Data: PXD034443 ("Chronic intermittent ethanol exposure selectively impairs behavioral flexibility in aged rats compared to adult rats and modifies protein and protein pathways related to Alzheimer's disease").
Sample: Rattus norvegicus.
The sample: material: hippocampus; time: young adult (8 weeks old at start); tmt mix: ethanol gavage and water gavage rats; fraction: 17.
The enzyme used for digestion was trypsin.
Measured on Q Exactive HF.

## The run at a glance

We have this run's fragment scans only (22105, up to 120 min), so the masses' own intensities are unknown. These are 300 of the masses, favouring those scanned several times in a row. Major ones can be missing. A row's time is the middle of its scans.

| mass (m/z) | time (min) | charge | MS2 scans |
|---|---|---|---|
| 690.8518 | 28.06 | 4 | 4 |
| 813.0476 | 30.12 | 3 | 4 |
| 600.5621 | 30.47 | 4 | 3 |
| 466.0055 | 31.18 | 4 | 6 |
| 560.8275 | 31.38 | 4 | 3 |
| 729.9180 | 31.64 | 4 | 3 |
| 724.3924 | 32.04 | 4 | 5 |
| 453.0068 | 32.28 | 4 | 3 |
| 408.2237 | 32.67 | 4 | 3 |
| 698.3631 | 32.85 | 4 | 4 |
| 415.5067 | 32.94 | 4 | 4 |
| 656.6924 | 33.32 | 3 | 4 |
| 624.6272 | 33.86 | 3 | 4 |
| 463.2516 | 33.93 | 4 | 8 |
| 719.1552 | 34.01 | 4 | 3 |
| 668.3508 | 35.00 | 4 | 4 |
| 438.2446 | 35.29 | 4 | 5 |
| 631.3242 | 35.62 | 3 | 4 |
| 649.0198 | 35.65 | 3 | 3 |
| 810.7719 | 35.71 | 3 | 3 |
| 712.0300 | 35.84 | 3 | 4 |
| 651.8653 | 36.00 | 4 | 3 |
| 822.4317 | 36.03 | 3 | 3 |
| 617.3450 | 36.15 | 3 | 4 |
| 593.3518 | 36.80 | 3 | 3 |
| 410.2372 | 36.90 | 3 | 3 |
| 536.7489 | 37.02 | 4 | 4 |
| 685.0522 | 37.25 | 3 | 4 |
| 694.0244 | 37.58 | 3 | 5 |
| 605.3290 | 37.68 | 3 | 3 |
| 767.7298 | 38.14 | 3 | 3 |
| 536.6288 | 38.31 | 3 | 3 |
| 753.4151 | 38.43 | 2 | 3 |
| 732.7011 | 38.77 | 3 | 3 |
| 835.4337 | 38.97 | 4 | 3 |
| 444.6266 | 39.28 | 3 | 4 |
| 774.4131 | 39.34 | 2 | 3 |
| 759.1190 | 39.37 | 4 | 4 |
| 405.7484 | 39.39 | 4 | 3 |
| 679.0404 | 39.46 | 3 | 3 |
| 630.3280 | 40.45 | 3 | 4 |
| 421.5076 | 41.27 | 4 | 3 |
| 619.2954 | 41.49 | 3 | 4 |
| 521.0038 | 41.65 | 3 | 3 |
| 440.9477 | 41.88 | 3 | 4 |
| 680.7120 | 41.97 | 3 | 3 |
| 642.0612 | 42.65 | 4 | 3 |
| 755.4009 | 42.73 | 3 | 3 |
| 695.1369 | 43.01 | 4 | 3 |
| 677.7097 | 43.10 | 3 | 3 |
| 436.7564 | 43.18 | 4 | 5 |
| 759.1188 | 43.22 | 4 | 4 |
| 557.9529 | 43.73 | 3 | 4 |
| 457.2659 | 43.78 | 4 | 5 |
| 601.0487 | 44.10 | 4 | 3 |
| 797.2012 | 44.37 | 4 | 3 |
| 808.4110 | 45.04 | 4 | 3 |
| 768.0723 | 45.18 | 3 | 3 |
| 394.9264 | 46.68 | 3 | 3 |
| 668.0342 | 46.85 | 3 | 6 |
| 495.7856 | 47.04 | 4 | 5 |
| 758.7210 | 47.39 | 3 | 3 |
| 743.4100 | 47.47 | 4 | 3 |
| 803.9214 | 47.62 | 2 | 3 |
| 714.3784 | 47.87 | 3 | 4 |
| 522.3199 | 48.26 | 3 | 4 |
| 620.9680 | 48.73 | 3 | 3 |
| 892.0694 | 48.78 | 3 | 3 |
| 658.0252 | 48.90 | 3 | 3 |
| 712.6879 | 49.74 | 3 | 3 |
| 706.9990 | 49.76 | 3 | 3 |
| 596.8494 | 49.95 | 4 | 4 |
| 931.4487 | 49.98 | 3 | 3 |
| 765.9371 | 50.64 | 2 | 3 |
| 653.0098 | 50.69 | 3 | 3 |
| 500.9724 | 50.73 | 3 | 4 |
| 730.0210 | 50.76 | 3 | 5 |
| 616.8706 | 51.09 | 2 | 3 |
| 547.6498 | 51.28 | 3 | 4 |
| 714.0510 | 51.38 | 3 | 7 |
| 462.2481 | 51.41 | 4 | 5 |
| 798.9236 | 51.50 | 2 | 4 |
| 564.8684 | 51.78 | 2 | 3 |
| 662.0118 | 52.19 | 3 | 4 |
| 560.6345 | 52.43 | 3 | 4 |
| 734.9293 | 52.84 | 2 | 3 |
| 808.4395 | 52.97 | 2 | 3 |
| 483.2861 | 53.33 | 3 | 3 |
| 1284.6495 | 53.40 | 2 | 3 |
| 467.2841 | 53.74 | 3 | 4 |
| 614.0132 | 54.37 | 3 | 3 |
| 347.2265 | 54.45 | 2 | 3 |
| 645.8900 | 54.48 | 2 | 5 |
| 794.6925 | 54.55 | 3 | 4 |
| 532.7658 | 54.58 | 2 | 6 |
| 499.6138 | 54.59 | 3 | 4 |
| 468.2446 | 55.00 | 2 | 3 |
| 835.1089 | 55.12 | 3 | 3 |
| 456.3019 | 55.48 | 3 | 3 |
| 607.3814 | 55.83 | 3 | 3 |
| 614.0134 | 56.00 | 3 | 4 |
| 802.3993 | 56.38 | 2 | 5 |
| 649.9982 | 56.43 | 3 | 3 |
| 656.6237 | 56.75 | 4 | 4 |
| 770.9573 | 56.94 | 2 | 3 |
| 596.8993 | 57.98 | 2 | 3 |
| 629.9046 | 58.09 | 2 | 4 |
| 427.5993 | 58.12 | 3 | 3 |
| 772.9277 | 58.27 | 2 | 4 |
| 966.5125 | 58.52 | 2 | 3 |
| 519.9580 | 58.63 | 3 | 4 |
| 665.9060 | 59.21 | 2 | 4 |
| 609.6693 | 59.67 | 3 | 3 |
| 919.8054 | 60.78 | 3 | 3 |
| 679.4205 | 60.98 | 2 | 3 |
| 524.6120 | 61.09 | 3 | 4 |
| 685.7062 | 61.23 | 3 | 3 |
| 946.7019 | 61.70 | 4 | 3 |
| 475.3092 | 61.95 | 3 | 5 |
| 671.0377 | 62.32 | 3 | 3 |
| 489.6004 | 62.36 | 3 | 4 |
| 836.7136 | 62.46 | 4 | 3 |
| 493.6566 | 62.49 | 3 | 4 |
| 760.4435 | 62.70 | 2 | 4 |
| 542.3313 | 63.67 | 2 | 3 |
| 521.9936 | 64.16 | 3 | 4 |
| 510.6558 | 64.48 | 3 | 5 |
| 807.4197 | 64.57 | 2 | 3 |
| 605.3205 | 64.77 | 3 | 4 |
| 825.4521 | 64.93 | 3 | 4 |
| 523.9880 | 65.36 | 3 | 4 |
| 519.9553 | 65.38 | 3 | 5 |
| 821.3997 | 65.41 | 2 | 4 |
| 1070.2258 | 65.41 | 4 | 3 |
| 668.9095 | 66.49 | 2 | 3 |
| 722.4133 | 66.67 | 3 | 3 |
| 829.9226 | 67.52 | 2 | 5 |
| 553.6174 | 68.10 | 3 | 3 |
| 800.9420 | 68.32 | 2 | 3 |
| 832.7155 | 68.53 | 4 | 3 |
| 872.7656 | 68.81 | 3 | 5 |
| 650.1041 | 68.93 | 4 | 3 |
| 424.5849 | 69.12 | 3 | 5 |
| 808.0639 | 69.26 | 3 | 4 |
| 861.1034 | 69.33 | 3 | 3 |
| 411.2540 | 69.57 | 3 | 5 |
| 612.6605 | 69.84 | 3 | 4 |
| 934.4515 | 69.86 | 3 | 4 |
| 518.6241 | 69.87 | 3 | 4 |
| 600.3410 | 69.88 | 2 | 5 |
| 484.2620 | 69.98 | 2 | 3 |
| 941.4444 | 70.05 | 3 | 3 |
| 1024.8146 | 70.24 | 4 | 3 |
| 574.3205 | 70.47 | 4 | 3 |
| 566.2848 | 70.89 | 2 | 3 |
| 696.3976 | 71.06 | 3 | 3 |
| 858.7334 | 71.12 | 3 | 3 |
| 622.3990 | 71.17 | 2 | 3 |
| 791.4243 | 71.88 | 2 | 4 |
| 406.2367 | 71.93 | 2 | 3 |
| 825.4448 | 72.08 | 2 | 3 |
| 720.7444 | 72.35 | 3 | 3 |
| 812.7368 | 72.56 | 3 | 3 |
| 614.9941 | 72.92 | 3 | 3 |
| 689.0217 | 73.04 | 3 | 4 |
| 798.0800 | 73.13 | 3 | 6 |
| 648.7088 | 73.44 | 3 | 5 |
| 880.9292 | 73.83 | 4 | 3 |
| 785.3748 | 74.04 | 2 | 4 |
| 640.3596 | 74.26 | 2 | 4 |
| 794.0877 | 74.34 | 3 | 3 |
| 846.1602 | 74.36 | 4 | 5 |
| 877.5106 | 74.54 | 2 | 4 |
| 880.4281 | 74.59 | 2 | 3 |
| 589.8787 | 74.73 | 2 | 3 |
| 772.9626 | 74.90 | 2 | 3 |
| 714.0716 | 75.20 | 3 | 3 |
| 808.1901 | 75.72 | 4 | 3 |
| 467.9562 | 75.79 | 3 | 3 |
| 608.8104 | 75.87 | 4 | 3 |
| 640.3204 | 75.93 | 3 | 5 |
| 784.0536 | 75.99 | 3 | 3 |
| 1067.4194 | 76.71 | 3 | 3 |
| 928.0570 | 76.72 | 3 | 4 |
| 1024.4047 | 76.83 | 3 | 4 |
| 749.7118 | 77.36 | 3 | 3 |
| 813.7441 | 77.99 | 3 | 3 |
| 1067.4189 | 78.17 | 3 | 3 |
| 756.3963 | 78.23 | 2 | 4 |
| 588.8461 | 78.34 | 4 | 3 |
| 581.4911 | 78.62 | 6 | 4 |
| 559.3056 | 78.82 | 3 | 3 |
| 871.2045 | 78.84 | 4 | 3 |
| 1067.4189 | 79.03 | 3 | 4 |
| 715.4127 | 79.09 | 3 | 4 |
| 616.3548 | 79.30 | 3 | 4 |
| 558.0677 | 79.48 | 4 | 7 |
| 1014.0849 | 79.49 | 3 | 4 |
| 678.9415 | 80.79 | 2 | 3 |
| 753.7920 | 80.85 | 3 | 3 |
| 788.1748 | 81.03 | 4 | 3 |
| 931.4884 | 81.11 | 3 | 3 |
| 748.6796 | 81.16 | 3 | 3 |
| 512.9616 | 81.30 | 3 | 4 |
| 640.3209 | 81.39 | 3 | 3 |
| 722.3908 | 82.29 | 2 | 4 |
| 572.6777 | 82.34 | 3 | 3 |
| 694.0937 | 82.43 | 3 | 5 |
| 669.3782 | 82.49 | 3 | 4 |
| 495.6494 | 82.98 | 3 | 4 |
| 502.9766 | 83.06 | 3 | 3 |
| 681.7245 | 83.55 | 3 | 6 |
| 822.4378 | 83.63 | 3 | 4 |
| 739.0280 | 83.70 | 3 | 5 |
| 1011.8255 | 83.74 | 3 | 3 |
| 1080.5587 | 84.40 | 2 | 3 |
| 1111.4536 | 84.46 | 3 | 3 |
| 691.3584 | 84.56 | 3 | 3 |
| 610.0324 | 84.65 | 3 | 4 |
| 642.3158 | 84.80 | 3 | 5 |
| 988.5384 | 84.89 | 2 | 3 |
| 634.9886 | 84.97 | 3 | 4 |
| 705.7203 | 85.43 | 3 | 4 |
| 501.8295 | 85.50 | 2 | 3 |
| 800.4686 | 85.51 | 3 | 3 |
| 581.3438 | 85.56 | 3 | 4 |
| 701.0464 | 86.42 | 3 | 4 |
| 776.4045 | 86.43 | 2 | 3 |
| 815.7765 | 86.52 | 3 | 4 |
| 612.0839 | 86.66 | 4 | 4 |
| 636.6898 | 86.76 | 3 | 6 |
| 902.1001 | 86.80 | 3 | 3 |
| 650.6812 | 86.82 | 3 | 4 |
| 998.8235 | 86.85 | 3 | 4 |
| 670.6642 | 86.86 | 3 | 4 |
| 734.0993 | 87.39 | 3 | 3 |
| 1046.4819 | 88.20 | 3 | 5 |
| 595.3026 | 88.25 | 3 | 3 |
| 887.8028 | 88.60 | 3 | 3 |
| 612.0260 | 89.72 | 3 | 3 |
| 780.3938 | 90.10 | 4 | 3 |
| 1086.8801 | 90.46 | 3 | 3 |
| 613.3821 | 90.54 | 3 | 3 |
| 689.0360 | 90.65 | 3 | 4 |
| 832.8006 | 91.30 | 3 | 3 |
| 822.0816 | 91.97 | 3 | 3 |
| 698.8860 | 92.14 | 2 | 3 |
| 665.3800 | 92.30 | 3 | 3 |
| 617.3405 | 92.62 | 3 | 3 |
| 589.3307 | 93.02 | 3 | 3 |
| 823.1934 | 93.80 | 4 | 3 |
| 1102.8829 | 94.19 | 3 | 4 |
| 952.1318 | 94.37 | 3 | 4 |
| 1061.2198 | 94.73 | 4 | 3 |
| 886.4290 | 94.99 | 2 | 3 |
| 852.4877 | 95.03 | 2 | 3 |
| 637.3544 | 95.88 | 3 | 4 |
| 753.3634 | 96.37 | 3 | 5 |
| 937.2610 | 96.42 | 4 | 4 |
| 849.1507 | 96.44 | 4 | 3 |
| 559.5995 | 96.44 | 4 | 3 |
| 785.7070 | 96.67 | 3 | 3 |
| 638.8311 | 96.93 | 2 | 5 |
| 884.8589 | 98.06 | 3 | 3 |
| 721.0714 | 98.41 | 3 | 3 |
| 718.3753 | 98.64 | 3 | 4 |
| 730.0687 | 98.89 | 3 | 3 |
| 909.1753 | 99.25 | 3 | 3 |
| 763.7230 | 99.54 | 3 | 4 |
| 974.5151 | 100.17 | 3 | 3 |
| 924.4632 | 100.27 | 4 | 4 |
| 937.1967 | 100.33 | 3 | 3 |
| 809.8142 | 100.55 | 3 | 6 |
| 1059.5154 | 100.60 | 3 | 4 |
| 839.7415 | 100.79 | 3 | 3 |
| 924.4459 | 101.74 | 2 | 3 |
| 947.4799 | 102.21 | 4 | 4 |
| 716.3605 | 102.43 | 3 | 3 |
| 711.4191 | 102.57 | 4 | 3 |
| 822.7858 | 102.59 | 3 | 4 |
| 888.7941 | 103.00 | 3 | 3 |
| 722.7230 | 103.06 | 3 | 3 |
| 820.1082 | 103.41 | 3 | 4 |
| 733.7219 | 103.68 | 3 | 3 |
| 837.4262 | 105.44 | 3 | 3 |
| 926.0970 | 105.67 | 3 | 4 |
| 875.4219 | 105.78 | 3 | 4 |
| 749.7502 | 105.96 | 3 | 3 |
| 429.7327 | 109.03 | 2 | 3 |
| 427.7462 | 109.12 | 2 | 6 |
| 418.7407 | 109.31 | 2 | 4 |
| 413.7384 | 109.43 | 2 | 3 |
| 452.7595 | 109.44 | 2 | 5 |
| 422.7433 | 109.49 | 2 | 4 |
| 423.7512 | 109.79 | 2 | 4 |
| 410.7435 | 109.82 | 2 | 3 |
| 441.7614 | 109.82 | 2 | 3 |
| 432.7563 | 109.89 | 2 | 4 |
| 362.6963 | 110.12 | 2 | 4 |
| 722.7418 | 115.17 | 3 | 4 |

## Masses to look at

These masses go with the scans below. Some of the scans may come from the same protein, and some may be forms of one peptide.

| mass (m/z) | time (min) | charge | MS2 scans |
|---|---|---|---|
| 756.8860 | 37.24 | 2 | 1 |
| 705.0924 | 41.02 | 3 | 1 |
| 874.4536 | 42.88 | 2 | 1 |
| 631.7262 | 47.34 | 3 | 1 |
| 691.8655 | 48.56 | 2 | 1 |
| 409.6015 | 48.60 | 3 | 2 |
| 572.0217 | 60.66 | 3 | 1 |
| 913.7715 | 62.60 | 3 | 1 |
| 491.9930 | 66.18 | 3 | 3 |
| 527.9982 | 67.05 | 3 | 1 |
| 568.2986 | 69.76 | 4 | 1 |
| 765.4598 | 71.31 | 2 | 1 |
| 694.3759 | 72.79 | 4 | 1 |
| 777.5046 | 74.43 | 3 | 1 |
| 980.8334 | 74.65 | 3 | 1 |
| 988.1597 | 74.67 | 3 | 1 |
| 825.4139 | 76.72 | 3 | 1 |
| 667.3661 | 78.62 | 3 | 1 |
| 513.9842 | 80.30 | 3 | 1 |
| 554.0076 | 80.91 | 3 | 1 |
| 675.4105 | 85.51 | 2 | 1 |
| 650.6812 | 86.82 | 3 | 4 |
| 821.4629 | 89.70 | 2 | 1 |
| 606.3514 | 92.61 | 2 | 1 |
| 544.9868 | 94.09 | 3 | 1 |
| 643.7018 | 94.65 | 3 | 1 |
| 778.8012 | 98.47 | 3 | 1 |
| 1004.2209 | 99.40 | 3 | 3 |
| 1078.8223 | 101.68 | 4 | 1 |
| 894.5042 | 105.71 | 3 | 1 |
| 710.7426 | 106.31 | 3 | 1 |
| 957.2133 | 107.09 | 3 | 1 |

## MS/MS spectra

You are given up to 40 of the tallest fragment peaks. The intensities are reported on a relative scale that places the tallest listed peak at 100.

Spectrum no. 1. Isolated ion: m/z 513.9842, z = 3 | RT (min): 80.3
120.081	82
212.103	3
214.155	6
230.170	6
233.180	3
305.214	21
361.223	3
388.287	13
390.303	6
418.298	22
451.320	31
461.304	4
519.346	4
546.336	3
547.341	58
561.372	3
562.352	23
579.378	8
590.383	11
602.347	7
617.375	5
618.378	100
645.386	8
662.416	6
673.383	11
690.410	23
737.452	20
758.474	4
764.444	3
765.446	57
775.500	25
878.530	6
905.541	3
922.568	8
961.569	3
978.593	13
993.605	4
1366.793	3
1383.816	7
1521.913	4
Sequences that fit: {"[TMTpro]-LEAFLT[Dehydrated]QK[TMTpro]": "90%"}
Source protein: Dual specificity mitogen-activated protein kinase kinase 1 (Map2k1, Q01986) (or a close relative)
Explained peaks: F immonium at 120.081, int(T[Dehydrated]Q) at 212.103, cleaved tag at 305.214, a1 at 390.303, b1 at 418.298, y1 at 451.320, a2 at 519.346, b2 at 547.341, y2-H2O at 561.372, y2-NH3 at 562.352, y2 at 579.378, a3 at 590.383, b3 at 618.378, y3-NH3 at 645.386, y3 at 662.416, a4 at 737.452, y4-NH3 at 758.474, b4 at 765.446, y4 at 775.500, b5 at 878.530, y5-NH3 at 905.541, y5 at 922.568, b6 at 961.569, y6 at 993.605

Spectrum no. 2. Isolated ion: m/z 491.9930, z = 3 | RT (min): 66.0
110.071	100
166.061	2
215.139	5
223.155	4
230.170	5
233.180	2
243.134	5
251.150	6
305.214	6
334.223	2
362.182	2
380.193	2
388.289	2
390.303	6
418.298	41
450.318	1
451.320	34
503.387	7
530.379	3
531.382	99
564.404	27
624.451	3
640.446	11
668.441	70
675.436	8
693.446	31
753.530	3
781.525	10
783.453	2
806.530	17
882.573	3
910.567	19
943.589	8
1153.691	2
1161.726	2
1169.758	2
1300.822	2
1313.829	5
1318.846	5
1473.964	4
Sequences that fit: {"[TMTpro]-LIHLEIK[TMTpro]": "99%"}
Source protein: Dual specificity mitogen-activated protein kinase kinase 1 (Map2k1, Q01986) (or a close relative)
Explained peaks: H immonium at 110.071, int(LE-CO) at 215.139, int(IH-CO) at 223.155, int(LE) at 243.134, int(IH) at 251.150, cleaved tag at 305.214, int(HLE-H2O) at 362.182, int(HLE) at 380.193, a1 at 390.303, b1 at 418.298, y1 at 451.320, a2 at 503.387, b2 at 531.382, y2 at 564.404, a3 at 640.446, b3 at 668.441, y3-H2O at 675.436, y3 at 693.446, a4 at 753.530, b4 at 781.525, y4 at 806.530, a5 at 882.573, b5 at 910.567, y5 at 943.589, parent at 1473.964

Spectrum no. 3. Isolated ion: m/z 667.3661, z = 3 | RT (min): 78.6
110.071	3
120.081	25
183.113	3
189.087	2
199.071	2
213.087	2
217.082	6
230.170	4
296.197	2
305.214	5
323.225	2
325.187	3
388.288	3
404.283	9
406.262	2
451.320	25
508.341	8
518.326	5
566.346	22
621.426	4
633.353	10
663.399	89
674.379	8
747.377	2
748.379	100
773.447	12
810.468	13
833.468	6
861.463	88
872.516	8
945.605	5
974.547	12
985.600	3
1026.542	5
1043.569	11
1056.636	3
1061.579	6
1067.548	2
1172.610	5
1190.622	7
Sequences that fit: {"[TMTpro]-VNDDLISEFPDK[TMTpro]": "99%"}
Source protein: Disks large homolog 1 (Dlg1, Q62696)
Explained peaks: F immonium at 120.081, int(SE-CO) at 189.087, int(SE-H2O) at 199.071, int(PD) at 213.087, int(SE) at 217.082, cleaved tag at 305.214, b1 at 404.283, y1 at 451.320, b2 at 518.326, y2 at 566.346, b3 at 633.353, y3 at 663.399, b4 at 748.379, y4 at 810.468, a5 at 833.468, b5 at 861.463, b6 at 974.547, y6 at 1026.542, b7-H2O at 1043.569, b7 at 1061.579, b8-H2O at 1172.610, b8 at 1190.622

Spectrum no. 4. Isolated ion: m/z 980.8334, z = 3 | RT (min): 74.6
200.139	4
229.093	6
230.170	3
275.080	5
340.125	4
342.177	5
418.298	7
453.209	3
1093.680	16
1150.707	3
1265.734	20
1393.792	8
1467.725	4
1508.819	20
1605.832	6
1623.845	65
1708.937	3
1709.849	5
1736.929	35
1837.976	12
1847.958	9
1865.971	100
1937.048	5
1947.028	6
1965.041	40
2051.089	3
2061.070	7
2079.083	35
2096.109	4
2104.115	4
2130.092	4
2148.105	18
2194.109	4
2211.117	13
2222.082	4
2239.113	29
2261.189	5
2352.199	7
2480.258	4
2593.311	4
Sequences that fit: {"[TMTpro]-LEGGK[TMTpro]GDQDDLEVNC[Carbamidomethyl]LQNNLT": "99%"}
Source protein: Chondroitin sulfate proteoglycan 5 (Cspg5, Q9ERQ6)
Explained peaks: int(NN) at 229.093, int(NC[Carbamidomethyl]) at 275.080, int(NNL) at 342.177, b1 at 418.298, b5 at 1093.680, b6 at 1150.707, b7 at 1265.734, b8 at 1393.792, b9 at 1508.819, b10-H2O at 1605.832, b10 at 1623.845, a11 at 1708.937, b11 at 1736.929, a12 at 1837.976, b12-H2O at 1847.958, b12 at 1865.971, a13 at 1937.048, b13-H2O at 1947.028, b13 at 1965.041, a14 at 2051.089, b14-H2O at 2061.070, b14 at 2079.083, a15 at 2211.117, b15-NH3 at 2222.082, b15 at 2239.113, b16 at 2352.199, b17 at 2480.258

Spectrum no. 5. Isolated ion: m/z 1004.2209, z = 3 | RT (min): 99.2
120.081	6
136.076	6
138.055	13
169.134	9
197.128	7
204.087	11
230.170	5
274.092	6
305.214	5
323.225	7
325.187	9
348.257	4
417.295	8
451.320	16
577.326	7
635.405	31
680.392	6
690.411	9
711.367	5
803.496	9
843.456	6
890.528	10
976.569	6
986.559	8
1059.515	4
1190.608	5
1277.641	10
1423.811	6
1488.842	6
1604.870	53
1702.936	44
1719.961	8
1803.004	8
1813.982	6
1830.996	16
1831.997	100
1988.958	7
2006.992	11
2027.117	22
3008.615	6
Sequences that fit: {"[TMTpro]-VFEYM[Oxidation]SLSPVIPLTGGYSIPSK[TMTpro] isolated at M+1": "90%"}
Source protein: Mitochondrial potassium channel ATP-binding subunit (Abcb8, Q5RKI8)
Explained peaks: F immonium at 120.081, Y immonium at 136.076, cleaved tag at 305.214, y1 at 451.320, y3 at 635.405, b3 at 680.392, b4 at 843.456, b6-H2O at 1059.515, b7 at 1190.608, b8 at 1277.641, y11 at 1423.811

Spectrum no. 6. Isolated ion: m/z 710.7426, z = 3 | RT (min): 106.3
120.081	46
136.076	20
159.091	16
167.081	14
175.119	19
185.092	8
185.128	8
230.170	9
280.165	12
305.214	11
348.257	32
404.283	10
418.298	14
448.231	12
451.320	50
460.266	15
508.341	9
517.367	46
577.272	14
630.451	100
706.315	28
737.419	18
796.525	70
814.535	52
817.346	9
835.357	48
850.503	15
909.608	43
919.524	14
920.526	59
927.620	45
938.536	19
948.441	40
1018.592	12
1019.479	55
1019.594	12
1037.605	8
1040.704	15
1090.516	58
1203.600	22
Sequences that fit: {"[TMTpro]-LVLPSLLAALEEESWR": "99%"}
Source protein: Stalled ribosome sensor GCN1 (Gcn1, F1LRI5)
Explained peaks: W immonium at 159.091, int(PS-H2O) at 167.081, y1 at 175.119, int(PS) at 185.092, int(LA) at 185.128, cleaved tag at 305.214, b1 at 418.298, y3 at 448.231, b2 at 517.367, y4 at 577.272, b3 at 630.451, y5 at 706.315, b5-H2O at 796.525, b5 at 814.535, y6-H2O at 817.346, y6 at 835.357, b6-H2O at 909.608, b6 at 927.620, y7 at 948.441, y8 at 1019.479, b7 at 1040.704, y9 at 1090.516, y10 at 1203.600

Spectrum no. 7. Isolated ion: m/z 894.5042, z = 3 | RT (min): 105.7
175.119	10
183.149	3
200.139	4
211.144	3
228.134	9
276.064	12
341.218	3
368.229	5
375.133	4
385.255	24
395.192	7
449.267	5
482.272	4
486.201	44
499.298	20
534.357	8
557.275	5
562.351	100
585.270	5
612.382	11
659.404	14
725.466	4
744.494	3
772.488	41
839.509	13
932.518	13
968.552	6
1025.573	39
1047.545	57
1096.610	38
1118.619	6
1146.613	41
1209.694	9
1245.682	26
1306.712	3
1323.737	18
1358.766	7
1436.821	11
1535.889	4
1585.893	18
Sequences that fit: {"[TMTpro]-SGLPLC[Carbamidomethyl]DVVINLAGENILNPLR": "99%"}
Source protein: Short chain dehydrogenase/reductase family 39U, member 1 (Sdr39u1, A0A8I6AMY4)
Explained peaks: y1 at 175.119, int(LP-CO) at 183.149, int(IN-CO) at 200.139, int(LP) at 211.144, int(IN) at 228.134, int(C[Carbamidomethyl]D) at 276.064, int(INL) at 341.218, y3-NH3 at 368.229, int(C[Carbamidomethyl]DV) at 375.133, y3 at 385.255, b2 at 449.267, y4-NH3 at 482.272, int(PLC[Carbamidomethyl]D) at 486.201, y4 at 499.298, a3 at 534.357, b3 at 562.351, int(PLC[Carbamidomethyl]DV) at 585.270, y5 at 612.382, b4 at 659.404, y6 at 725.466, a5 at 744.494, b5 at 772.488, y7 at 839.509, b6 at 932.518, y8 at 968.552, y9 at 1025.573, b7 at 1047.545, y10 at 1096.610, a8 at 1118.619, b8 at 1146.613, y11 at 1209.694, b9 at 1245.682, y12-NH3 at 1306.712, y12 at 1323.737, b10 at 1358.766, y13 at 1436.821, y14 at 1535.889, b12 at 1585.893

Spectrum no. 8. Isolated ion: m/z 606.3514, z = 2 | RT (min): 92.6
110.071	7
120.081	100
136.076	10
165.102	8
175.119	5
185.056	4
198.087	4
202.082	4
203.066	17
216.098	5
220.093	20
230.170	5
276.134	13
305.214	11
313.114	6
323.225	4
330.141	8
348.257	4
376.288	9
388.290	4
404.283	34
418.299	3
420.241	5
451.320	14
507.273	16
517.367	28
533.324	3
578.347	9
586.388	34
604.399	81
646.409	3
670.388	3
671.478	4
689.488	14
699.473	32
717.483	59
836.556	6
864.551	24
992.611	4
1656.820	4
Sequences that fit: {"[TMTpro]-VISIFQSN": "99%"}
Source protein: Disks large homolog 1 (Dlg1, Q62696)
Explained peaks: F immonium at 120.081, int(QS-H2O) at 198.087, y2-H2O at 202.082, y2-NH3 at 203.066, int(QS) at 216.098, y2 at 220.093, int(FQ) at 276.134, cleaved tag at 305.214, y3-H2O at 330.141, a1 at 376.288, b1 at 404.283, b2 at 517.367, b3-H2O at 586.388, b3 at 604.399, a4 at 689.488, b4-H2O at 699.473, b4 at 717.483, a5 at 836.556, b5 at 864.551, b6 at 992.611

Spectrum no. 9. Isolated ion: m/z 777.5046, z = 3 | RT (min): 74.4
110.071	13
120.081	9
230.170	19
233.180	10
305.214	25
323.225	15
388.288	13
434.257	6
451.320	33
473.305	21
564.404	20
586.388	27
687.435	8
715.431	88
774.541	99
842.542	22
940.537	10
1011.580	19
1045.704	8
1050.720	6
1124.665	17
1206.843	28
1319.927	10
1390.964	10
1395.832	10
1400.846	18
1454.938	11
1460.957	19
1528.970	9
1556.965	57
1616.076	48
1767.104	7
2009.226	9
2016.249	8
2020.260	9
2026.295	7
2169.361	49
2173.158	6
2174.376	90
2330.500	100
Sequences that fit: {"[TMTpro]-PALEPQAIK[TMTpro]PILK[TMTpro]": "99%"}
Source protein: Stalled ribosome sensor GCN1 (Gcn1, F1LRI5)
Explained peaks: cleaved tag at 305.214, y1 at 451.320, b2 at 473.305, y2 at 564.404, b3 at 586.388, a4 at 687.435, b4 at 715.431, y4 at 774.541, int(PQAIK[TMTpro]) at 842.542, b6 at 940.537, b7 at 1011.580, b8 at 1124.665, y5 at 1206.843, y6 at 1319.927, y7 at 1390.964, a9 at 1528.970, b9 at 1556.965, y9 at 1616.076, b11 at 1767.104, parent at 2330.500

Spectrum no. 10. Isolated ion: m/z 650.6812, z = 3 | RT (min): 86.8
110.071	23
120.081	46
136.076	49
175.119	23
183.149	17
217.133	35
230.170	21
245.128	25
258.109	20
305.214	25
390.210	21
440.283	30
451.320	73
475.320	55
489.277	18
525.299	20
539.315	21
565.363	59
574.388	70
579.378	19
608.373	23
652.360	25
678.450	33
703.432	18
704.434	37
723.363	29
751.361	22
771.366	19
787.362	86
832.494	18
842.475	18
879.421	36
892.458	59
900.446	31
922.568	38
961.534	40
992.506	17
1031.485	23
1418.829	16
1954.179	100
Sequences that fit: {"[TMTpro]-GIVEQEIQEMVSQR": "90%"}
Source protein: Huntingtin (Htt, P51111)
Explained peaks: y1 at 175.119, cleaved tag at 305.214, y3 at 390.210, b2 at 475.320, y4 at 489.277, b3 at 574.388, b4 at 703.432

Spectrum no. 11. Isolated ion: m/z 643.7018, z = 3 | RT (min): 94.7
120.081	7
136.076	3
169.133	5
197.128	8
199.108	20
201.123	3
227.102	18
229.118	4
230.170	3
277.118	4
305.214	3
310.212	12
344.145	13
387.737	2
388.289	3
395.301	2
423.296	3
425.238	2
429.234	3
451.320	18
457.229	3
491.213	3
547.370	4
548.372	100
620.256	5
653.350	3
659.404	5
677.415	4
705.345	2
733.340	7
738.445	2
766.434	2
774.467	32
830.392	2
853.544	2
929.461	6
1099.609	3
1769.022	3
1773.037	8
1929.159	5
Sequences that fit: {"LDDIFEPVLIPEPK[TMTpro]": "99%"}
Source protein: Cytoskeleton-associated protein 5 (Ckap5, A0A8I6ALB1)
Explained peaks: F immonium at 120.081, int(PV-CO) at 169.133, int(PV) at 197.128, int(EP-CO) at 199.108, a2 at 201.123, int(EP) at 227.102, b2 at 229.118, int(FE) at 277.118, cleaved tag at 305.214, int(PVL) at 310.212, b3 at 344.145, y4²⁺ at 387.737, int(PVLI) at 423.296, a4 at 429.234, y1 at 451.320, b4 at 457.229, int(DDIF) at 491.213, y2 at 548.372, y3-H2O at 659.404, y3 at 677.415, a6 at 705.345, b6 at 733.340, y4 at 774.467, b7 at 830.392, b8 at 929.461

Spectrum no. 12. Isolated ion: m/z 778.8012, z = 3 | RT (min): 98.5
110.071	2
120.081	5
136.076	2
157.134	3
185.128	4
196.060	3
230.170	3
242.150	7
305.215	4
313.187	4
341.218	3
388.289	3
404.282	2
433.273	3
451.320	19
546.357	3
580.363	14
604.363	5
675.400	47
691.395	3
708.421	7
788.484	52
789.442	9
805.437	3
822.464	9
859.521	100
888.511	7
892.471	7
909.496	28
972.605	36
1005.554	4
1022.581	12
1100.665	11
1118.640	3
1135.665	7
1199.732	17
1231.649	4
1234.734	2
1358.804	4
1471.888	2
Sequences that fit: {"[TMTpro]-VEAAIALQVLISNQEK[TMTpro]": "99%"}
Source protein: Importin 7 (Predicted), isoform CRA_c (Ipo7, A6I801)
Explained peaks: int(AI-CO) at 157.134, int(AI) at 185.128, int(LQ) at 242.150, cleaved tag at 305.215, int(ALQ) at 313.187, int(LQV) at 341.218, b1 at 404.282, y1 at 451.320, y2 at 580.363, b3 at 604.363, b4 at 675.400, y3-NH3 at 691.395, y3 at 708.421, b5 at 788.484, y4-NH3 at 805.437, y4 at 822.464, b6 at 859.521, y5-NH3 at 892.471, y5 at 909.496, b7 at 972.605, y6-NH3 at 1005.554, y6 at 1022.581, b8 at 1100.665, y7-NH3 at 1118.640, y7 at 1135.665, b9 at 1199.732, y8 at 1234.734

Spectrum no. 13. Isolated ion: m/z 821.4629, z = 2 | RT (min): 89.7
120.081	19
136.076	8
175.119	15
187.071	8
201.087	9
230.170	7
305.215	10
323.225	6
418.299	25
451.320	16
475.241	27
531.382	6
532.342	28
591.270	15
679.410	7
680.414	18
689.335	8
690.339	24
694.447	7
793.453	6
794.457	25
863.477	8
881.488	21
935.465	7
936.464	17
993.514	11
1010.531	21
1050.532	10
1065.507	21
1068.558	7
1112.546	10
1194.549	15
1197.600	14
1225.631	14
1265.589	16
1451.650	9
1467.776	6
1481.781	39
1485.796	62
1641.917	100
Sequences that fit: {"[TMTpro]-LLYFLPASEER": "90%"}
Source protein: Cytoplasmic dynein 2 heavy chain 1 (Dync2h1, Q9JJ79)
Explained peaks: F immonium at 120.081, Y immonium at 136.076, y1 at 175.119, cleaved tag at 305.215, b1 at 418.299, b2 at 531.382, y5 at 591.270, b3 at 694.447, parent at 1641.917

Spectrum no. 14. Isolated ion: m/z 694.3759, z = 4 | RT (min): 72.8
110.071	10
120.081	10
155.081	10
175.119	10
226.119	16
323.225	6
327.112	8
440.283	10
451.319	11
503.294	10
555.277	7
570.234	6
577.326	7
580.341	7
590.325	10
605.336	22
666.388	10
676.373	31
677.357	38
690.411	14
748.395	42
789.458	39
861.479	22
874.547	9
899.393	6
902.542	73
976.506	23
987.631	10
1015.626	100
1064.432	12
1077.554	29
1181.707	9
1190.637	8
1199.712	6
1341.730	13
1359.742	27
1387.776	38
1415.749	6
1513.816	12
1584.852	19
Sequences that fit: {"[TMTpro]-YHALLIPSC[Carbamidomethyl]PGALTDLASSGSLAR": "99%"}
Source protein: Glutamine amidotransferase-like class 1 domain-containing protein 1 (Gatd1, M0R4Z8)
Explained peaks: H immonium at 110.071, int(PG) at 155.081, y1 at 175.119, int(PGA) at 226.119, a1 at 440.283, y5 at 503.294, int(PGALTD) at 555.277, int(PSC[Carbamidomethyl]PGA) at 570.234, y6 at 590.325, b2 at 605.336, b3 at 676.373, y7 at 677.357, y8 at 748.395, b4 at 789.458, y9 at 861.479, a5 at 874.547, b5 at 902.542, y10 at 976.506, a6 at 987.631, b6 at 1015.626, y11 at 1077.554, b8-H2O at 1181.707, y12 at 1190.637, b8 at 1199.712, b9-H2O at 1341.730, b9 at 1359.742, y15 at 1415.749, b11 at 1513.816, b12 at 1584.852

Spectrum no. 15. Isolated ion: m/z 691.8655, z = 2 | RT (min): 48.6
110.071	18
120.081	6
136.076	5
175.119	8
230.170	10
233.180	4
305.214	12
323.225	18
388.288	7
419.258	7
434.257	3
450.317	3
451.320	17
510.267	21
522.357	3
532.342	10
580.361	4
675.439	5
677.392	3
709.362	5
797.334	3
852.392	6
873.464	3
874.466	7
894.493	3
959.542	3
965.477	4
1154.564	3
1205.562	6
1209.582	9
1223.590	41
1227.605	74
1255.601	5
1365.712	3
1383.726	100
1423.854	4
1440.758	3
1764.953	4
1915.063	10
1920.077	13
Sequences that fit: {"[TMTpro]-NLPEDTFSR": "90%"}
Source protein: Huntingtin (Htt, P51111)
Explained peaks: F immonium at 120.081, y1 at 175.119, cleaved tag at 305.214, b1 at 419.258, y4 at 510.267, b2 at 532.342, b5 at 873.464

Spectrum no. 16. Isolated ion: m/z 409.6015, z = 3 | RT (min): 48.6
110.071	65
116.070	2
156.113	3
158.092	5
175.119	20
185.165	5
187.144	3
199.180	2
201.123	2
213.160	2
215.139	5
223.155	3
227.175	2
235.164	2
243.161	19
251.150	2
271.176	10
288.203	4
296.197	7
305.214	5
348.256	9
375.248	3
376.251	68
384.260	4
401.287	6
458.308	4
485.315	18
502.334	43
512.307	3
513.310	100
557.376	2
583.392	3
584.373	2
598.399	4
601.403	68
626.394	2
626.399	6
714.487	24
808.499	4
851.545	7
Sequences that fit: {"[TMTpro]-AHIVTLLR": "99%"}
Source protein: Probable phospholipid-transporting ATPase IIB (Atp9b, D4ABB8)
Explained peaks: H immonium at 110.071, y1-NH3 at 158.092, y1 at 175.119, int(IV-CO) at 185.165, int(TL-CO) at 187.144, int(LL-CO) at 199.180, int(VT) at 201.123, int(IV) at 213.160, int(TL) at 215.139, int(HI-CO) at 223.155, int(LL) at 227.175, int(HI) at 251.150, y2-NH3 at 271.176, y2 at 288.203, cleaved tag at 305.214, a1 at 348.256, b1 at 376.251, y3-NH3 at 384.260, y3 at 401.287, a2 at 485.315, y4 at 502.334, b2 at 513.310, y5-H2O at 583.392, y5-NH3 at 584.373, a3 at 598.399, y5 at 601.403, b3 at 626.394, y6 at 714.487, b5-H2O at 808.499, y7 at 851.545

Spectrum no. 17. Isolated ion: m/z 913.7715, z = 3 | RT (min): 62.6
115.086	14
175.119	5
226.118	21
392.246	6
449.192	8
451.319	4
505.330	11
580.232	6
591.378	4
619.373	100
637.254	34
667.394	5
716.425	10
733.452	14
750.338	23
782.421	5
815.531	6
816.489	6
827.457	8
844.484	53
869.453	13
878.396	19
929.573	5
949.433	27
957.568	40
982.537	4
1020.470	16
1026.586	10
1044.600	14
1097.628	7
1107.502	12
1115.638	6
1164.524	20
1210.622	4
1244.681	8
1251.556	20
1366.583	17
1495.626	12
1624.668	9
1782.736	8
Sequences that fit: {"[TMTpro]-SLNPQISAEEDSGSAAQLGMC[Carbamidomethyl]NR": "99%"}
Source protein: Huntingtin (Htt, P51111)
Explained peaks: y1 at 175.119, int(PQ) at 226.118, b1 at 392.246, y3 at 449.192, b2 at 505.330, y4 at 580.232, a3 at 591.378, b3 at 619.373, y5 at 637.254, b4 at 716.425, y6 at 750.338, a5 at 816.489, b5-NH3 at 827.457, b5 at 844.484, y7 at 878.396, a6 at 929.573, y8 at 949.433, b6 at 957.568, y9 at 1020.470, b7-H2O at 1026.586, b7 at 1044.600, b8-H2O at 1097.628, y10 at 1107.502, b8 at 1115.638, y11 at 1164.524, b9 at 1244.681, y12 at 1251.556, y13 at 1366.583, y14 at 1495.626, y15 at 1624.668, y17 at 1782.736

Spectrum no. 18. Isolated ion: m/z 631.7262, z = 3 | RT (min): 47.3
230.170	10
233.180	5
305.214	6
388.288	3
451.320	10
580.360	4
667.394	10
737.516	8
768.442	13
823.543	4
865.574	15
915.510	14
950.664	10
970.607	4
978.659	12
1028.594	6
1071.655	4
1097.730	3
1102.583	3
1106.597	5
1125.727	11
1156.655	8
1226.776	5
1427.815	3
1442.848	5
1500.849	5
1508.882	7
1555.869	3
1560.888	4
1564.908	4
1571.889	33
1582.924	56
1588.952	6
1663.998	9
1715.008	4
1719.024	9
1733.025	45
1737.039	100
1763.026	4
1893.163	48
Sequences that fit: {"[TMTpro]-K[TMTpro]QIFTSEK[TMTpro]": "99%"}
Source protein: Stalled ribosome sensor GCN1 (Gcn1, F1LRI5)
Explained peaks: cleaved tag at 305.214, y1 at 451.320, y2 at 580.360, y3 at 667.394, b1 at 737.516, y4 at 768.442, b2 at 865.574, y5 at 915.510, a3 at 950.664, b3 at 978.659, y6 at 1028.594, a4 at 1097.730, b4 at 1125.727, y7 at 1156.655, b5 at 1226.776, b7 at 1442.848, parent at 1893.163

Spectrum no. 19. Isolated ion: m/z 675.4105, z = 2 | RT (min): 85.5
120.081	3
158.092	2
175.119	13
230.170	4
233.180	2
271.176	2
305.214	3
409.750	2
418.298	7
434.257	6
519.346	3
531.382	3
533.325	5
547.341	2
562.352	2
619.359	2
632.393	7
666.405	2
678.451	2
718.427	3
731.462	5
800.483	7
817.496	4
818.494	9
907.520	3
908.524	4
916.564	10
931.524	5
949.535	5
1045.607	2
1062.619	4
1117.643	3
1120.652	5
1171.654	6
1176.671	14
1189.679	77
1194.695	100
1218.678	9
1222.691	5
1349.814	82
Sequences that fit: {"[TMTpro]-EVVVSMLLR": "99%"}
Source protein: Huntingtin (Htt, P51111)
Explained peaks: y1-NH3 at 158.092, y1 at 175.119, y2-NH3 at 271.176, cleaved tag at 305.214, b1 at 434.257, b2 at 533.325, y5 at 619.359, b3 at 632.393, parent-H2O²⁺ at 666.405, y6 at 718.427, b4 at 731.462, b5-H2O at 800.483, y7 at 817.496, b5 at 818.494, y8 at 916.564, b6-H2O at 931.524, b6 at 949.535, b7 at 1062.619, parent at 1349.814

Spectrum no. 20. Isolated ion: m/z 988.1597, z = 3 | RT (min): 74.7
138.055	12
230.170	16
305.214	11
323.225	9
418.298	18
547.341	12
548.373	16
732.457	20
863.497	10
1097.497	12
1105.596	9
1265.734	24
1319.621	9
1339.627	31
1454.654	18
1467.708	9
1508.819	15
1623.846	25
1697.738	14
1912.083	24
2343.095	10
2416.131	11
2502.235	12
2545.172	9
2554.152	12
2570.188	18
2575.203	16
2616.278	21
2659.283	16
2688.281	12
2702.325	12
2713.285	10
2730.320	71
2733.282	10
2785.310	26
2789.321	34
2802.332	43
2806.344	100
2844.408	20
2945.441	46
Sequences that fit: {"[TMTpro]-LEGGK[TMTpro]GDQDDLEVNC[Carbamidomethyl]LQNNLT with a sodium ion in place of a proton (+21.982 Da); the site is not settled": "40%"}
Source protein: Chondroitin sulfate proteoglycan 5 (Cspg5, Q9ERQ6), if the peptide is right
Explained peaks: cleaved tag at 305.214, b1 at 418.298, b2 at 547.341, b7 at 1265.734, y11 at 1339.627, y12 at 1454.654, b9 at 1508.819, b10 at 1623.846, y14 at 1697.738, y19 at 2416.131, b17 at 2502.235, y20 at 2545.172, b18 at 2616.278, a19 at 2702.325, b19-NH3 at 2713.285, b19 at 2730.320

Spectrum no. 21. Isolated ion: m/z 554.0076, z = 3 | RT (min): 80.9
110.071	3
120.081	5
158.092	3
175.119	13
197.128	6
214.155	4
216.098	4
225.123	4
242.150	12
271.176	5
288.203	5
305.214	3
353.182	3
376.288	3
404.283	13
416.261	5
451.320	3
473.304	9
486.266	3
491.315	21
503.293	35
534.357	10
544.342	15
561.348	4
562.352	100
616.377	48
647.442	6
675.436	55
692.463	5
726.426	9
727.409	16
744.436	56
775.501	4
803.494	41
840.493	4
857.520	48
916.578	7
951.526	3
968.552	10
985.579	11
Sequences that fit: {"[TMTpro]-VSALQLQLSQLR": "99%"}
Source protein: RUN and FYVE domain-containing protein 1 (Rufy1, F1LR42)
Explained peaks: y1-NH3 at 158.092, y1 at 175.119, int(LQ-CO) at 214.155, int(SQ) at 216.098, int(LQ) at 242.150, y2-NH3 at 271.176, y2 at 288.203, cleaved tag at 305.214, a1 at 376.288, b1 at 404.283, y3 at 416.261, b2-H2O at 473.304, y4-NH3 at 486.266, b2 at 491.315, y4 at 503.293, a3 at 534.357, b3-H2O at 544.342, b3 at 562.352, y5 at 616.377, a4 at 647.442, b4 at 675.436, y6-H2O at 726.426, y6-NH3 at 727.409, y6 at 744.436, a5 at 775.501, b5 at 803.494, y7-NH3 at 840.493, y7 at 857.520, b6 at 916.578, y8-NH3 at 968.552, y8 at 985.579

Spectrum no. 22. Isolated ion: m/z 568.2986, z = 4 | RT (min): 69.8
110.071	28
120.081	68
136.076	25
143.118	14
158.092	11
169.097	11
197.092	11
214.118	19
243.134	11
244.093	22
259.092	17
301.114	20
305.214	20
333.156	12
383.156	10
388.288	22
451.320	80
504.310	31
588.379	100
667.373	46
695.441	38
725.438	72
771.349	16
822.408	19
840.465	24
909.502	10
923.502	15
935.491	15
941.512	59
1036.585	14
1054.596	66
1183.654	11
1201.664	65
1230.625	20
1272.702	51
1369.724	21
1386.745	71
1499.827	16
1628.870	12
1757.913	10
Sequences that fit: {"VNEGLEEINAFLTDHHK[TMTpro]": "99%"}
Source protein: Phosphatidylinositol-specific phospholipase C, X domain containing 3 (Plcxd3, D4A1H2)
Explained peaks: H immonium at 110.071, F immonium at 120.081, b2-NH3 at 197.092, b2 at 214.118, int(LE) at 243.134, int(NE) at 244.093, int(EE) at 259.092, int(NEG) at 301.114, cleaved tag at 305.214, int(NAF) at 333.156, b4-NH3 at 383.156, y1 at 451.320, y2 at 588.379, y3 at 725.438, b7 at 771.349, y4 at 840.465, y5-H2O at 923.502, y5 at 941.512, y6-H2O at 1036.585, y6 at 1054.596, y7-H2O at 1183.654, y7 at 1201.664, y8 at 1272.702, y9-NH3 at 1369.724, y9 at 1386.745, y10 at 1499.827, y11 at 1628.870, y12 at 1757.913

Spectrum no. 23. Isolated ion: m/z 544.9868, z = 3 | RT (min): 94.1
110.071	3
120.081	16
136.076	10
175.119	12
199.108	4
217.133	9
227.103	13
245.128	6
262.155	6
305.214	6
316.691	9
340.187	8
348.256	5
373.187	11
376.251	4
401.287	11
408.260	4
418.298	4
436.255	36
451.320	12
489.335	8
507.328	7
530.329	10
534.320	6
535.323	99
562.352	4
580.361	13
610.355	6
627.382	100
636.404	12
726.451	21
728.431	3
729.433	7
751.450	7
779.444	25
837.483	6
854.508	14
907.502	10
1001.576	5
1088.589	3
Sequences that fit: {"[TMTpro]-MVPFQVPEILR": "99%"}
Source protein: ATP-dependent RNA helicase DHX30 (Dhx30, Q5BJS0)
Explained peaks: F immonium at 120.081, y1 at 175.119, int(PE-CO) at 199.108, int(PF-CO) at 217.133, int(PE) at 227.103, int(PF) at 245.128, cleaved tag at 305.214, int(PEI) at 340.187, int(PFQ) at 373.187, y3 at 401.287, a1 at 408.260, b1 at 436.255, a2 at 507.328, y4 at 530.329, b2 at 535.323, y5-NH3 at 610.355, y5 at 627.382, y6 at 726.451, a4 at 751.450, b4 at 779.444, y7-NH3 at 837.483, y7 at 854.508, b5 at 907.502, y8 at 1001.576

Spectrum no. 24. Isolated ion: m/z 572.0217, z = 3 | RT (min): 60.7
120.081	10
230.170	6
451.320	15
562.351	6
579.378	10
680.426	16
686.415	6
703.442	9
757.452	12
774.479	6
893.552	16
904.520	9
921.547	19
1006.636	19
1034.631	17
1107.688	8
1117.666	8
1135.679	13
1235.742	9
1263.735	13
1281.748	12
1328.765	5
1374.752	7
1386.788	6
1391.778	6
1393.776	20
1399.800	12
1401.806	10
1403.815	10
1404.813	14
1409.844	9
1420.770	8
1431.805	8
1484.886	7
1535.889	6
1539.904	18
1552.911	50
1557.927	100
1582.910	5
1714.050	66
Relative to scan 1, the neutral mass is about 174.11 Da heavier. Recurring here: that scan's y1 and y2. Moved by the same mass: scan 1's b6 to 1135.679 (b7 here).
Sequences that fit: {"[TMTpro]-RLEAFLTQK[TMTpro]": "99%"}
Source protein: Dual specificity mitogen-activated protein kinase kinase 1 (Map2k1, Q01986) (or a close relative)
Explained peaks: F immonium at 120.081, y1 at 451.320, y2-NH3 at 562.351, y2 at 579.378, y3 at 680.426, b3-NH3 at 686.415, b3 at 703.442, b4-NH3 at 757.452, b4 at 774.479, a5 at 893.552, b5-NH3 at 904.520, b5 at 921.547, a6 at 1006.636, b6 at 1034.631, a7 at 1107.688, b7-H2O at 1117.666, b7 at 1135.679, y8-H2O at 1235.742, b8 at 1263.735, parent at 1714.050

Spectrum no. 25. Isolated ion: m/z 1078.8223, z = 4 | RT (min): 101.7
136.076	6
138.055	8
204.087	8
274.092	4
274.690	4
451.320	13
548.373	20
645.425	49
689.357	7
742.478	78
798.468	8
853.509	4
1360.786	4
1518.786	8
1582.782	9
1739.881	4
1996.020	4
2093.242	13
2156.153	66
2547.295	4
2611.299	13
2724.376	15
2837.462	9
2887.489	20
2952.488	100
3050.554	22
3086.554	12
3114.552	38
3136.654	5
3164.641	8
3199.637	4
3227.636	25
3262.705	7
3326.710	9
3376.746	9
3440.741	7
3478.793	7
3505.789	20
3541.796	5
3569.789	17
Sequences that fit: {"[TMTpro]-TPGRPLSSYGM[Oxidation]DSRPPMAIFELLDYIVNEPPPK[TMTpro]": "80%", "[TMTpro]-TPGRPLSSYGMDSRPPM[Oxidation]AIFELLDYIVNEPPPK[TMTpro]": "5%"}
The fragments leave the site open.
Source protein: Dual specificity mitogen-activated protein kinase kinase 1 (Map2k1, Q01986)
Explained peaks for the leading candidate: Y immonium at 136.076, y2²⁺ at 274.690, y1 at 451.320, y2 at 548.373, y3 at 645.425, y4 at 742.478, y5-H2O at 853.509, y9 at 1360.786, b12-CH4SO at 1518.786, b12 at 1582.782, b21-CH4SO at 2547.295, b21 at 2611.299, b22 at 2724.376, b23 at 2837.462, b24 at 2952.488, b26-CH4SO at 3164.641

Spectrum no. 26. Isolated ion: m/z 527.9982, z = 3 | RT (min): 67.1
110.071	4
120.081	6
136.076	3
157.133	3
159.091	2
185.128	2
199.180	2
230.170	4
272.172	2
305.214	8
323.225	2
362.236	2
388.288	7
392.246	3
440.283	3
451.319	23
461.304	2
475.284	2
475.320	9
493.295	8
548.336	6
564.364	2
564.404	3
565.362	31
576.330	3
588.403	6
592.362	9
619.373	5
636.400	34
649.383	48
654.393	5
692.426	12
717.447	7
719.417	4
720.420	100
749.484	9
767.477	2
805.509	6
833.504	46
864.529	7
Sequences that fit: {"[TMTpro]-STVGALLANK[TMTpro]": "99%"}
Source protein: Probable gluconokinase (Idnk, Q32PY9)
Explained peaks: int(AL-CO) at 157.133, int(AL) at 185.128, cleaved tag at 305.214, b1 at 392.246, y1 at 451.319, b2-H2O at 475.284, b2 at 493.295, y2-NH3 at 548.336, a3 at 564.364, y2 at 565.362, b3 at 592.362, y3-NH3 at 619.373, y3 at 636.400, b4 at 649.383, a5 at 692.426, b5 at 720.420, y4 at 749.484, a6 at 805.509, b6 at 833.504

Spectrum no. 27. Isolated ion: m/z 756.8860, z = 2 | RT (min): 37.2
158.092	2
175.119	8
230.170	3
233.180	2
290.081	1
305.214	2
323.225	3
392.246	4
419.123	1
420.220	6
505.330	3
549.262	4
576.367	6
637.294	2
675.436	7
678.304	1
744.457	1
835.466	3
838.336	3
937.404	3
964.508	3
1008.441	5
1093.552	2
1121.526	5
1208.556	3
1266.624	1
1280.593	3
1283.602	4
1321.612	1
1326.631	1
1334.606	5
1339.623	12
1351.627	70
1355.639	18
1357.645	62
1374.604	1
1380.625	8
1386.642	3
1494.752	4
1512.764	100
Sequences that fit: {"[TMTpro]-SLAVC[Carbamidomethyl]EESSAR": "99%"}
Source protein: cAMP regulated phosphoprotein 21 (Arpp21, A0A0G2JVX9)
Explained peaks: y1-NH3 at 158.092, y1 at 175.119, cleaved tag at 305.214, b1 at 392.246, y4 at 420.220, b2 at 505.330, y5 at 549.262, b3 at 576.367, b4 at 675.436, y6 at 678.304, b5 at 835.466, y7 at 838.336, y8 at 937.404, b6 at 964.508, y9 at 1008.441, b7 at 1093.552, y10 at 1121.526, parent at 1512.764

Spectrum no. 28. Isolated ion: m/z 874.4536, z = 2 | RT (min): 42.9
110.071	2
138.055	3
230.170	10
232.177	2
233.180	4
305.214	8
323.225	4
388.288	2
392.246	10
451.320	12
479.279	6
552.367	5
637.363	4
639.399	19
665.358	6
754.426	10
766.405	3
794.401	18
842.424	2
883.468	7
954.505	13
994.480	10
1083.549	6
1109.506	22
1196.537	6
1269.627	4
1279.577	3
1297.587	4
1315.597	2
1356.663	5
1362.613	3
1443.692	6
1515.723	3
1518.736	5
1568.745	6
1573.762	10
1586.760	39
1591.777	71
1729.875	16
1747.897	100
Sequences that fit: {"[TMTpro]-SSWEAEDSTK[TMTpro]": "99%"}
Source protein: NADH dehydrogenase [ubiquinone] 1 alpha subcomplex subunit 10, mitochondrial (Ndufa10, Q561S0)
Explained peaks: cleaved tag at 305.214, b1 at 392.246, y1 at 451.320, b2 at 479.279, y2 at 552.367, a3 at 637.363, y3 at 639.399, b3 at 665.358, y4 at 754.426, a4 at 766.405, b4 at 794.401, y5 at 883.468, y6 at 954.505, b6 at 994.480, y7 at 1083.549, b7 at 1109.506, b8 at 1196.537, y8 at 1269.627, b9-H2O at 1279.577, b9 at 1297.587, y9 at 1356.663, parent at 1747.897

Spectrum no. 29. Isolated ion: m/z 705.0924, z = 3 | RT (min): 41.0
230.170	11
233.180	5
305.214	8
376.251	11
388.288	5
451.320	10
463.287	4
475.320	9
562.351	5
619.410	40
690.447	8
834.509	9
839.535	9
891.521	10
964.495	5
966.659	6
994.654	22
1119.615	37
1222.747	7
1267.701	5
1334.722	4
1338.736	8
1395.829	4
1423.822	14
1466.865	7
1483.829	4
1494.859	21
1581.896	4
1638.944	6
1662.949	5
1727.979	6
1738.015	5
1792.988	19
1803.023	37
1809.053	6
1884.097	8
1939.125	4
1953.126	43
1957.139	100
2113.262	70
Sequences that fit: {"[TMTpro]-AVSK[TMTpro]PMGGSAPAK[TMTpro]": "99%"}
Source protein: Cytoskeleton-associated protein 5 (Ckap5, A0A8I6ALB1)
Explained peaks: cleaved tag at 305.214, b1 at 376.251, y1 at 451.320, b2 at 475.320, b3 at 562.351, y3 at 619.410, y4 at 690.447, y7 at 891.521, a4 at 966.659, b4 at 994.654, y9 at 1119.615, b6 at 1222.747, a9 at 1395.829, b9 at 1423.822, a10 at 1466.865, b10 at 1494.859, y11 at 1638.944, b12 at 1662.949, y12 at 1738.015, parent at 2113.262

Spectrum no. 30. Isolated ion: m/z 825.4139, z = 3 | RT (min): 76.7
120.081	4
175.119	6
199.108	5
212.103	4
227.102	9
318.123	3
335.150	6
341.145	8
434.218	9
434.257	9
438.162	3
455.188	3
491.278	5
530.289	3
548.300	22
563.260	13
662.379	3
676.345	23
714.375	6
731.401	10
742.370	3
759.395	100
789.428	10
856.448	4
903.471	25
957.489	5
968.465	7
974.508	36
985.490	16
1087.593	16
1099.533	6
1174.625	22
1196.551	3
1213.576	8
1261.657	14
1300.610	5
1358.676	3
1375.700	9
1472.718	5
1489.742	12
Sequences that fit: {"[TMTpro]-EGGPNPENNSSLANILEVC[Carbamidomethyl]R": "99%"}
Source protein: Translational activator of cytochrome c oxidase 1 (Taco1, B2RYT9)
Explained peaks: y1 at 175.119, int(PE-CO) at 199.108, int(PN) at 212.103, int(PE) at 227.102, y2-NH3 at 318.123, y2 at 335.150, int(NPE) at 341.145, y3 at 434.218, b1 at 434.257, int(NPEN) at 455.188, b2 at 491.278, b3-H2O at 530.289, b3 at 548.300, y4 at 563.260, y5 at 676.345, a5 at 731.401, b5-NH3 at 742.370, b5 at 759.395, y6 at 789.428, b6 at 856.448, y7 at 903.471, y8-NH3 at 957.489, b7-NH3 at 968.465, y8 at 974.508, b7 at 985.490, y9 at 1087.593, b8 at 1099.533, y10 at 1174.625, b9-NH3 at 1196.551, b9 at 1213.576, y11 at 1261.657, b10 at 1300.610, y12-NH3 at 1358.676, y12 at 1375.700, y13-NH3 at 1472.718, y13 at 1489.742

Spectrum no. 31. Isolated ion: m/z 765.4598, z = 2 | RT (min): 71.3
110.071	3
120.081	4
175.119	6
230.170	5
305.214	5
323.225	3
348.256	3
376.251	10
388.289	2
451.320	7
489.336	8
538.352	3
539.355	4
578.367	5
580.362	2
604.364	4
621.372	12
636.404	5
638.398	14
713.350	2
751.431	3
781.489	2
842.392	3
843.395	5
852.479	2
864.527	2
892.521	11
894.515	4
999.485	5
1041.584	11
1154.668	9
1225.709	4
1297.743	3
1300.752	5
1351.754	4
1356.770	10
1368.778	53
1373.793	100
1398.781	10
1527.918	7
Sequences that fit: {"[TMTpro]-AIFQQPPLGVR": "99%"}
Source protein: ATP-dependent RNA helicase DHX30 (Dhx30, Q5BJS0)
Explained peaks: F immonium at 120.081, y1 at 175.119, cleaved tag at 305.214, a1 at 348.256, b1 at 376.251, b2 at 489.336, y6-NH3 at 621.372, b3 at 636.404, y6 at 638.398, a5 at 864.527, b5 at 892.521, y8 at 894.515, y9 at 1041.584, y10 at 1154.668

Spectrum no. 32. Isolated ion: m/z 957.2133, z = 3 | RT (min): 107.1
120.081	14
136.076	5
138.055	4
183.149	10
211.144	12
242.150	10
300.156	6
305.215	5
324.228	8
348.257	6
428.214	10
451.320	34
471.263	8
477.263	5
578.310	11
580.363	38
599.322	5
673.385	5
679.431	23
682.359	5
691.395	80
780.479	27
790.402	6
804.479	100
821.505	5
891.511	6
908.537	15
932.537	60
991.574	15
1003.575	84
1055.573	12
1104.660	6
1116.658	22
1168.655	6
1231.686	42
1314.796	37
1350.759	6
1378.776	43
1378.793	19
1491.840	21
Sequences that fit: {"[TMTpro]-GDTLLQALDFLPLLM[Oxidation]QTVEK[TMTpro]": "99%"}
Source protein: Stalled ribosome sensor GCN1 (Gcn1, F1LRI5)
Explained peaks: F immonium at 120.081, int(LP-CO) at 183.149, int(LP) at 211.144, int(LQ) at 242.150, int(ALD) at 300.156, cleaved tag at 305.215, int(LPL) at 324.228, int(QALD) at 428.214, y1 at 451.320, int(PLLM[Oxidation]) at 471.263, b2 at 477.263, b3 at 578.310, y2 at 580.363, int(PLLM[Oxidation]Q) at 599.322, b4-H2O at 673.385, y3 at 679.431, b4 at 691.395, y4 at 780.479, b5 at 804.479, y5-NH3 at 891.511, y5 at 908.537, b6 at 932.537, y6-CH4SO at 991.574, b7 at 1003.575, y6 at 1055.573, y7-CH4SO at 1104.660, b8 at 1116.658, y7 at 1168.655, b9 at 1231.686, y9-CH4SO at 1314.796, y9 at 1378.793, b11 at 1491.840

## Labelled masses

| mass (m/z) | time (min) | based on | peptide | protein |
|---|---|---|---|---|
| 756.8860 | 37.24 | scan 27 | [TMTpro]-SLAVC[Carbamidomethyl]EESSAR | Arpp21 |
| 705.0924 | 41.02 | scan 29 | [TMTpro]-AVSK[TMTpro]PMGGSAPAK[TMTpro] | Ckap5 |
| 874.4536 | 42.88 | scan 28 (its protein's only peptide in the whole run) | [TMTpro]-SSWEAEDSTK[TMTpro] | Ndufa10 (rests on one peptide) |
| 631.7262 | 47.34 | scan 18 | [TMTpro]-K[TMTpro]QIFTSEK[TMTpro] | Gcn1 |
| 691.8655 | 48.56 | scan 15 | [TMTpro]-NLPEDTFSR | Htt |
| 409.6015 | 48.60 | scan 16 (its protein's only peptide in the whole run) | [TMTpro]-AHIVTLLR | Atp9b (rests on one peptide) |
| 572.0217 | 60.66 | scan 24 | [TMTpro]-RLEAFLTQK[TMTpro] | Map2k1 (or a close relative) |
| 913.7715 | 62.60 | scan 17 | [TMTpro]-SLNPQISAEEDSGSAAQLGMC[Carbamidomethyl]NR | Htt |
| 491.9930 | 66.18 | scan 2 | [TMTpro]-LIHLEIK[TMTpro] | Map2k1 (or a close relative) |
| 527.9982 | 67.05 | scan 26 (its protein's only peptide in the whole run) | [TMTpro]-STVGALLANK[TMTpro] | Idnk (rests on one peptide) |
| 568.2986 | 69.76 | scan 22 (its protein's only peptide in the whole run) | VNEGLEEINAFLTDHHK[TMTpro] | Plcxd3 (rests on one peptide) |
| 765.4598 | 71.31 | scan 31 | [TMTpro]-AIFQQPPLGVR | Dhx30 |
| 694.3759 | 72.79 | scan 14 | [TMTpro]-YHALLIPSC[Carbamidomethyl]PGALTDLASSGSLAR | Gatd1 |
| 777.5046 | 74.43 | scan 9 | [TMTpro]-PALEPQAIK[TMTpro]PILK[TMTpro] | Gcn1 |
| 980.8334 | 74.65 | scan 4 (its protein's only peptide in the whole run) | [TMTpro]-LEGGK[TMTpro]GDQDDLEVNC[Carbamidomethyl]LQNNLT | Cspg5 (rests on one peptide) |
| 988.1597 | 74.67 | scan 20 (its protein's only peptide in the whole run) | [TMTpro]-LEGGK[TMTpro]GDQDDLEVNC[Carbamidomethyl]LQNNLT with a sodium ion in place of a proton (+21.982 Da) (unlocalised) (only a guess) | Cspg5, if the peptide is right (rests on one peptide) |
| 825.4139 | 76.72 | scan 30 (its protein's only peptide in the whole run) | [TMTpro]-EGGPNPENNSSLANILEVC[Carbamidomethyl]R | Taco1 (rests on one peptide) |
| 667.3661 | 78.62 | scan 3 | [TMTpro]-VNDDLISEFPDK[TMTpro] | Dlg1 |
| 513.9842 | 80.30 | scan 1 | [TMTpro]-LEAFLT[Dehydrated]QK[TMTpro] | Map2k1 (or a close relative) |
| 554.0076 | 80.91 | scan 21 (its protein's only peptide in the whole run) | [TMTpro]-VSALQLQLSQLR | Rufy1 (rests on one peptide) |
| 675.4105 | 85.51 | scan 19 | [TMTpro]-EVVVSMLLR | Htt |
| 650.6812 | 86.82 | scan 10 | [TMTpro]-GIVEQEIQEMVSQR | Htt |
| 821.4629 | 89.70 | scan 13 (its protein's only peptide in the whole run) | [TMTpro]-LLYFLPASEER | Dync2h1 (rests on one peptide) |
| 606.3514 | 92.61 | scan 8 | [TMTpro]-VISIFQSN | Dlg1 |
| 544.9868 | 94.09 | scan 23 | [TMTpro]-MVPFQVPEILR | Dhx30 |
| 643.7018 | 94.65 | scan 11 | LDDIFEPVLIPEPK[TMTpro] | Ckap5 |
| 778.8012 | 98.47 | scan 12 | [TMTpro]-VEAAIALQVLISNQEK[TMTpro] | Ipo7 |
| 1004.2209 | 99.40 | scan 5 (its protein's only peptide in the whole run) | [TMTpro]-VFEYM[Oxidation]SLSPVIPLTGGYSIPSK[TMTpro] isolated at M+1 | Abcb8 (rests on one peptide) |
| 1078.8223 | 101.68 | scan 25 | [TMTpro]-TPGRPLSSYGM[Oxidation]DSRPPMAIFELLDYIVNEPPPK[TMTpro] (site uncertain) | Map2k1 |
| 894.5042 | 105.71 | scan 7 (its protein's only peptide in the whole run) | [TMTpro]-SGLPLC[Carbamidomethyl]DVVINLAGENILNPLR | Sdr39u1 (rests on one peptide) |
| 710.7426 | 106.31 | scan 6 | [TMTpro]-LVLPSLLAALEEESWR | Gcn1 |
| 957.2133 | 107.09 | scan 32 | [TMTpro]-GDTLLQALDFLPLLM[Oxidation]QTVEK[TMTpro] | Gcn1 |

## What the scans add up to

- Scans 1, 2, 24 and 25: 4 peptides of Dual specificity mitogen-activated protein kinase kinase 1 (Map2k1, Q01986). These scans cover residues 49-57, 98-104 and 292-324 of its 393 residues. 3 of the peptides could also come from a close relative.
- Scans 3 and 8: 2 peptides of Disks large homolog 1 (Dlg1, Q62696). These scans cover residues 37-44 and 734-745 of its 911 residues.
- Scans 6, 9, 18 and 32: 4 peptides of Stalled ribosome sensor GCN1 (Gcn1, F1LRI5). These scans cover residues 456-475, 522-529, 1497-1512 and 2583-2595 of its 2671 residues.
- Scans 10, 15, 17 and 19: 4 peptides of Huntingtin (Htt, P51111). These scans cover residues 1540-1548, 1705-1713, 1839-1861 and 2520-2533 of its 3110 residues.
- Scans 11 and 29: 2 peptides of Cytoskeleton-associated protein 5 (Ckap5, A0A8I6ALB1). These scans cover residues 1090-1102 and 1518-1531 of its 2040 residues.
- Scans 23 and 31: 2 peptides of ATP-dependent RNA helicase DHX30 (Dhx30, Q5BJS0). These scans cover residues 715-725 and 803-813 of its 1194 residues.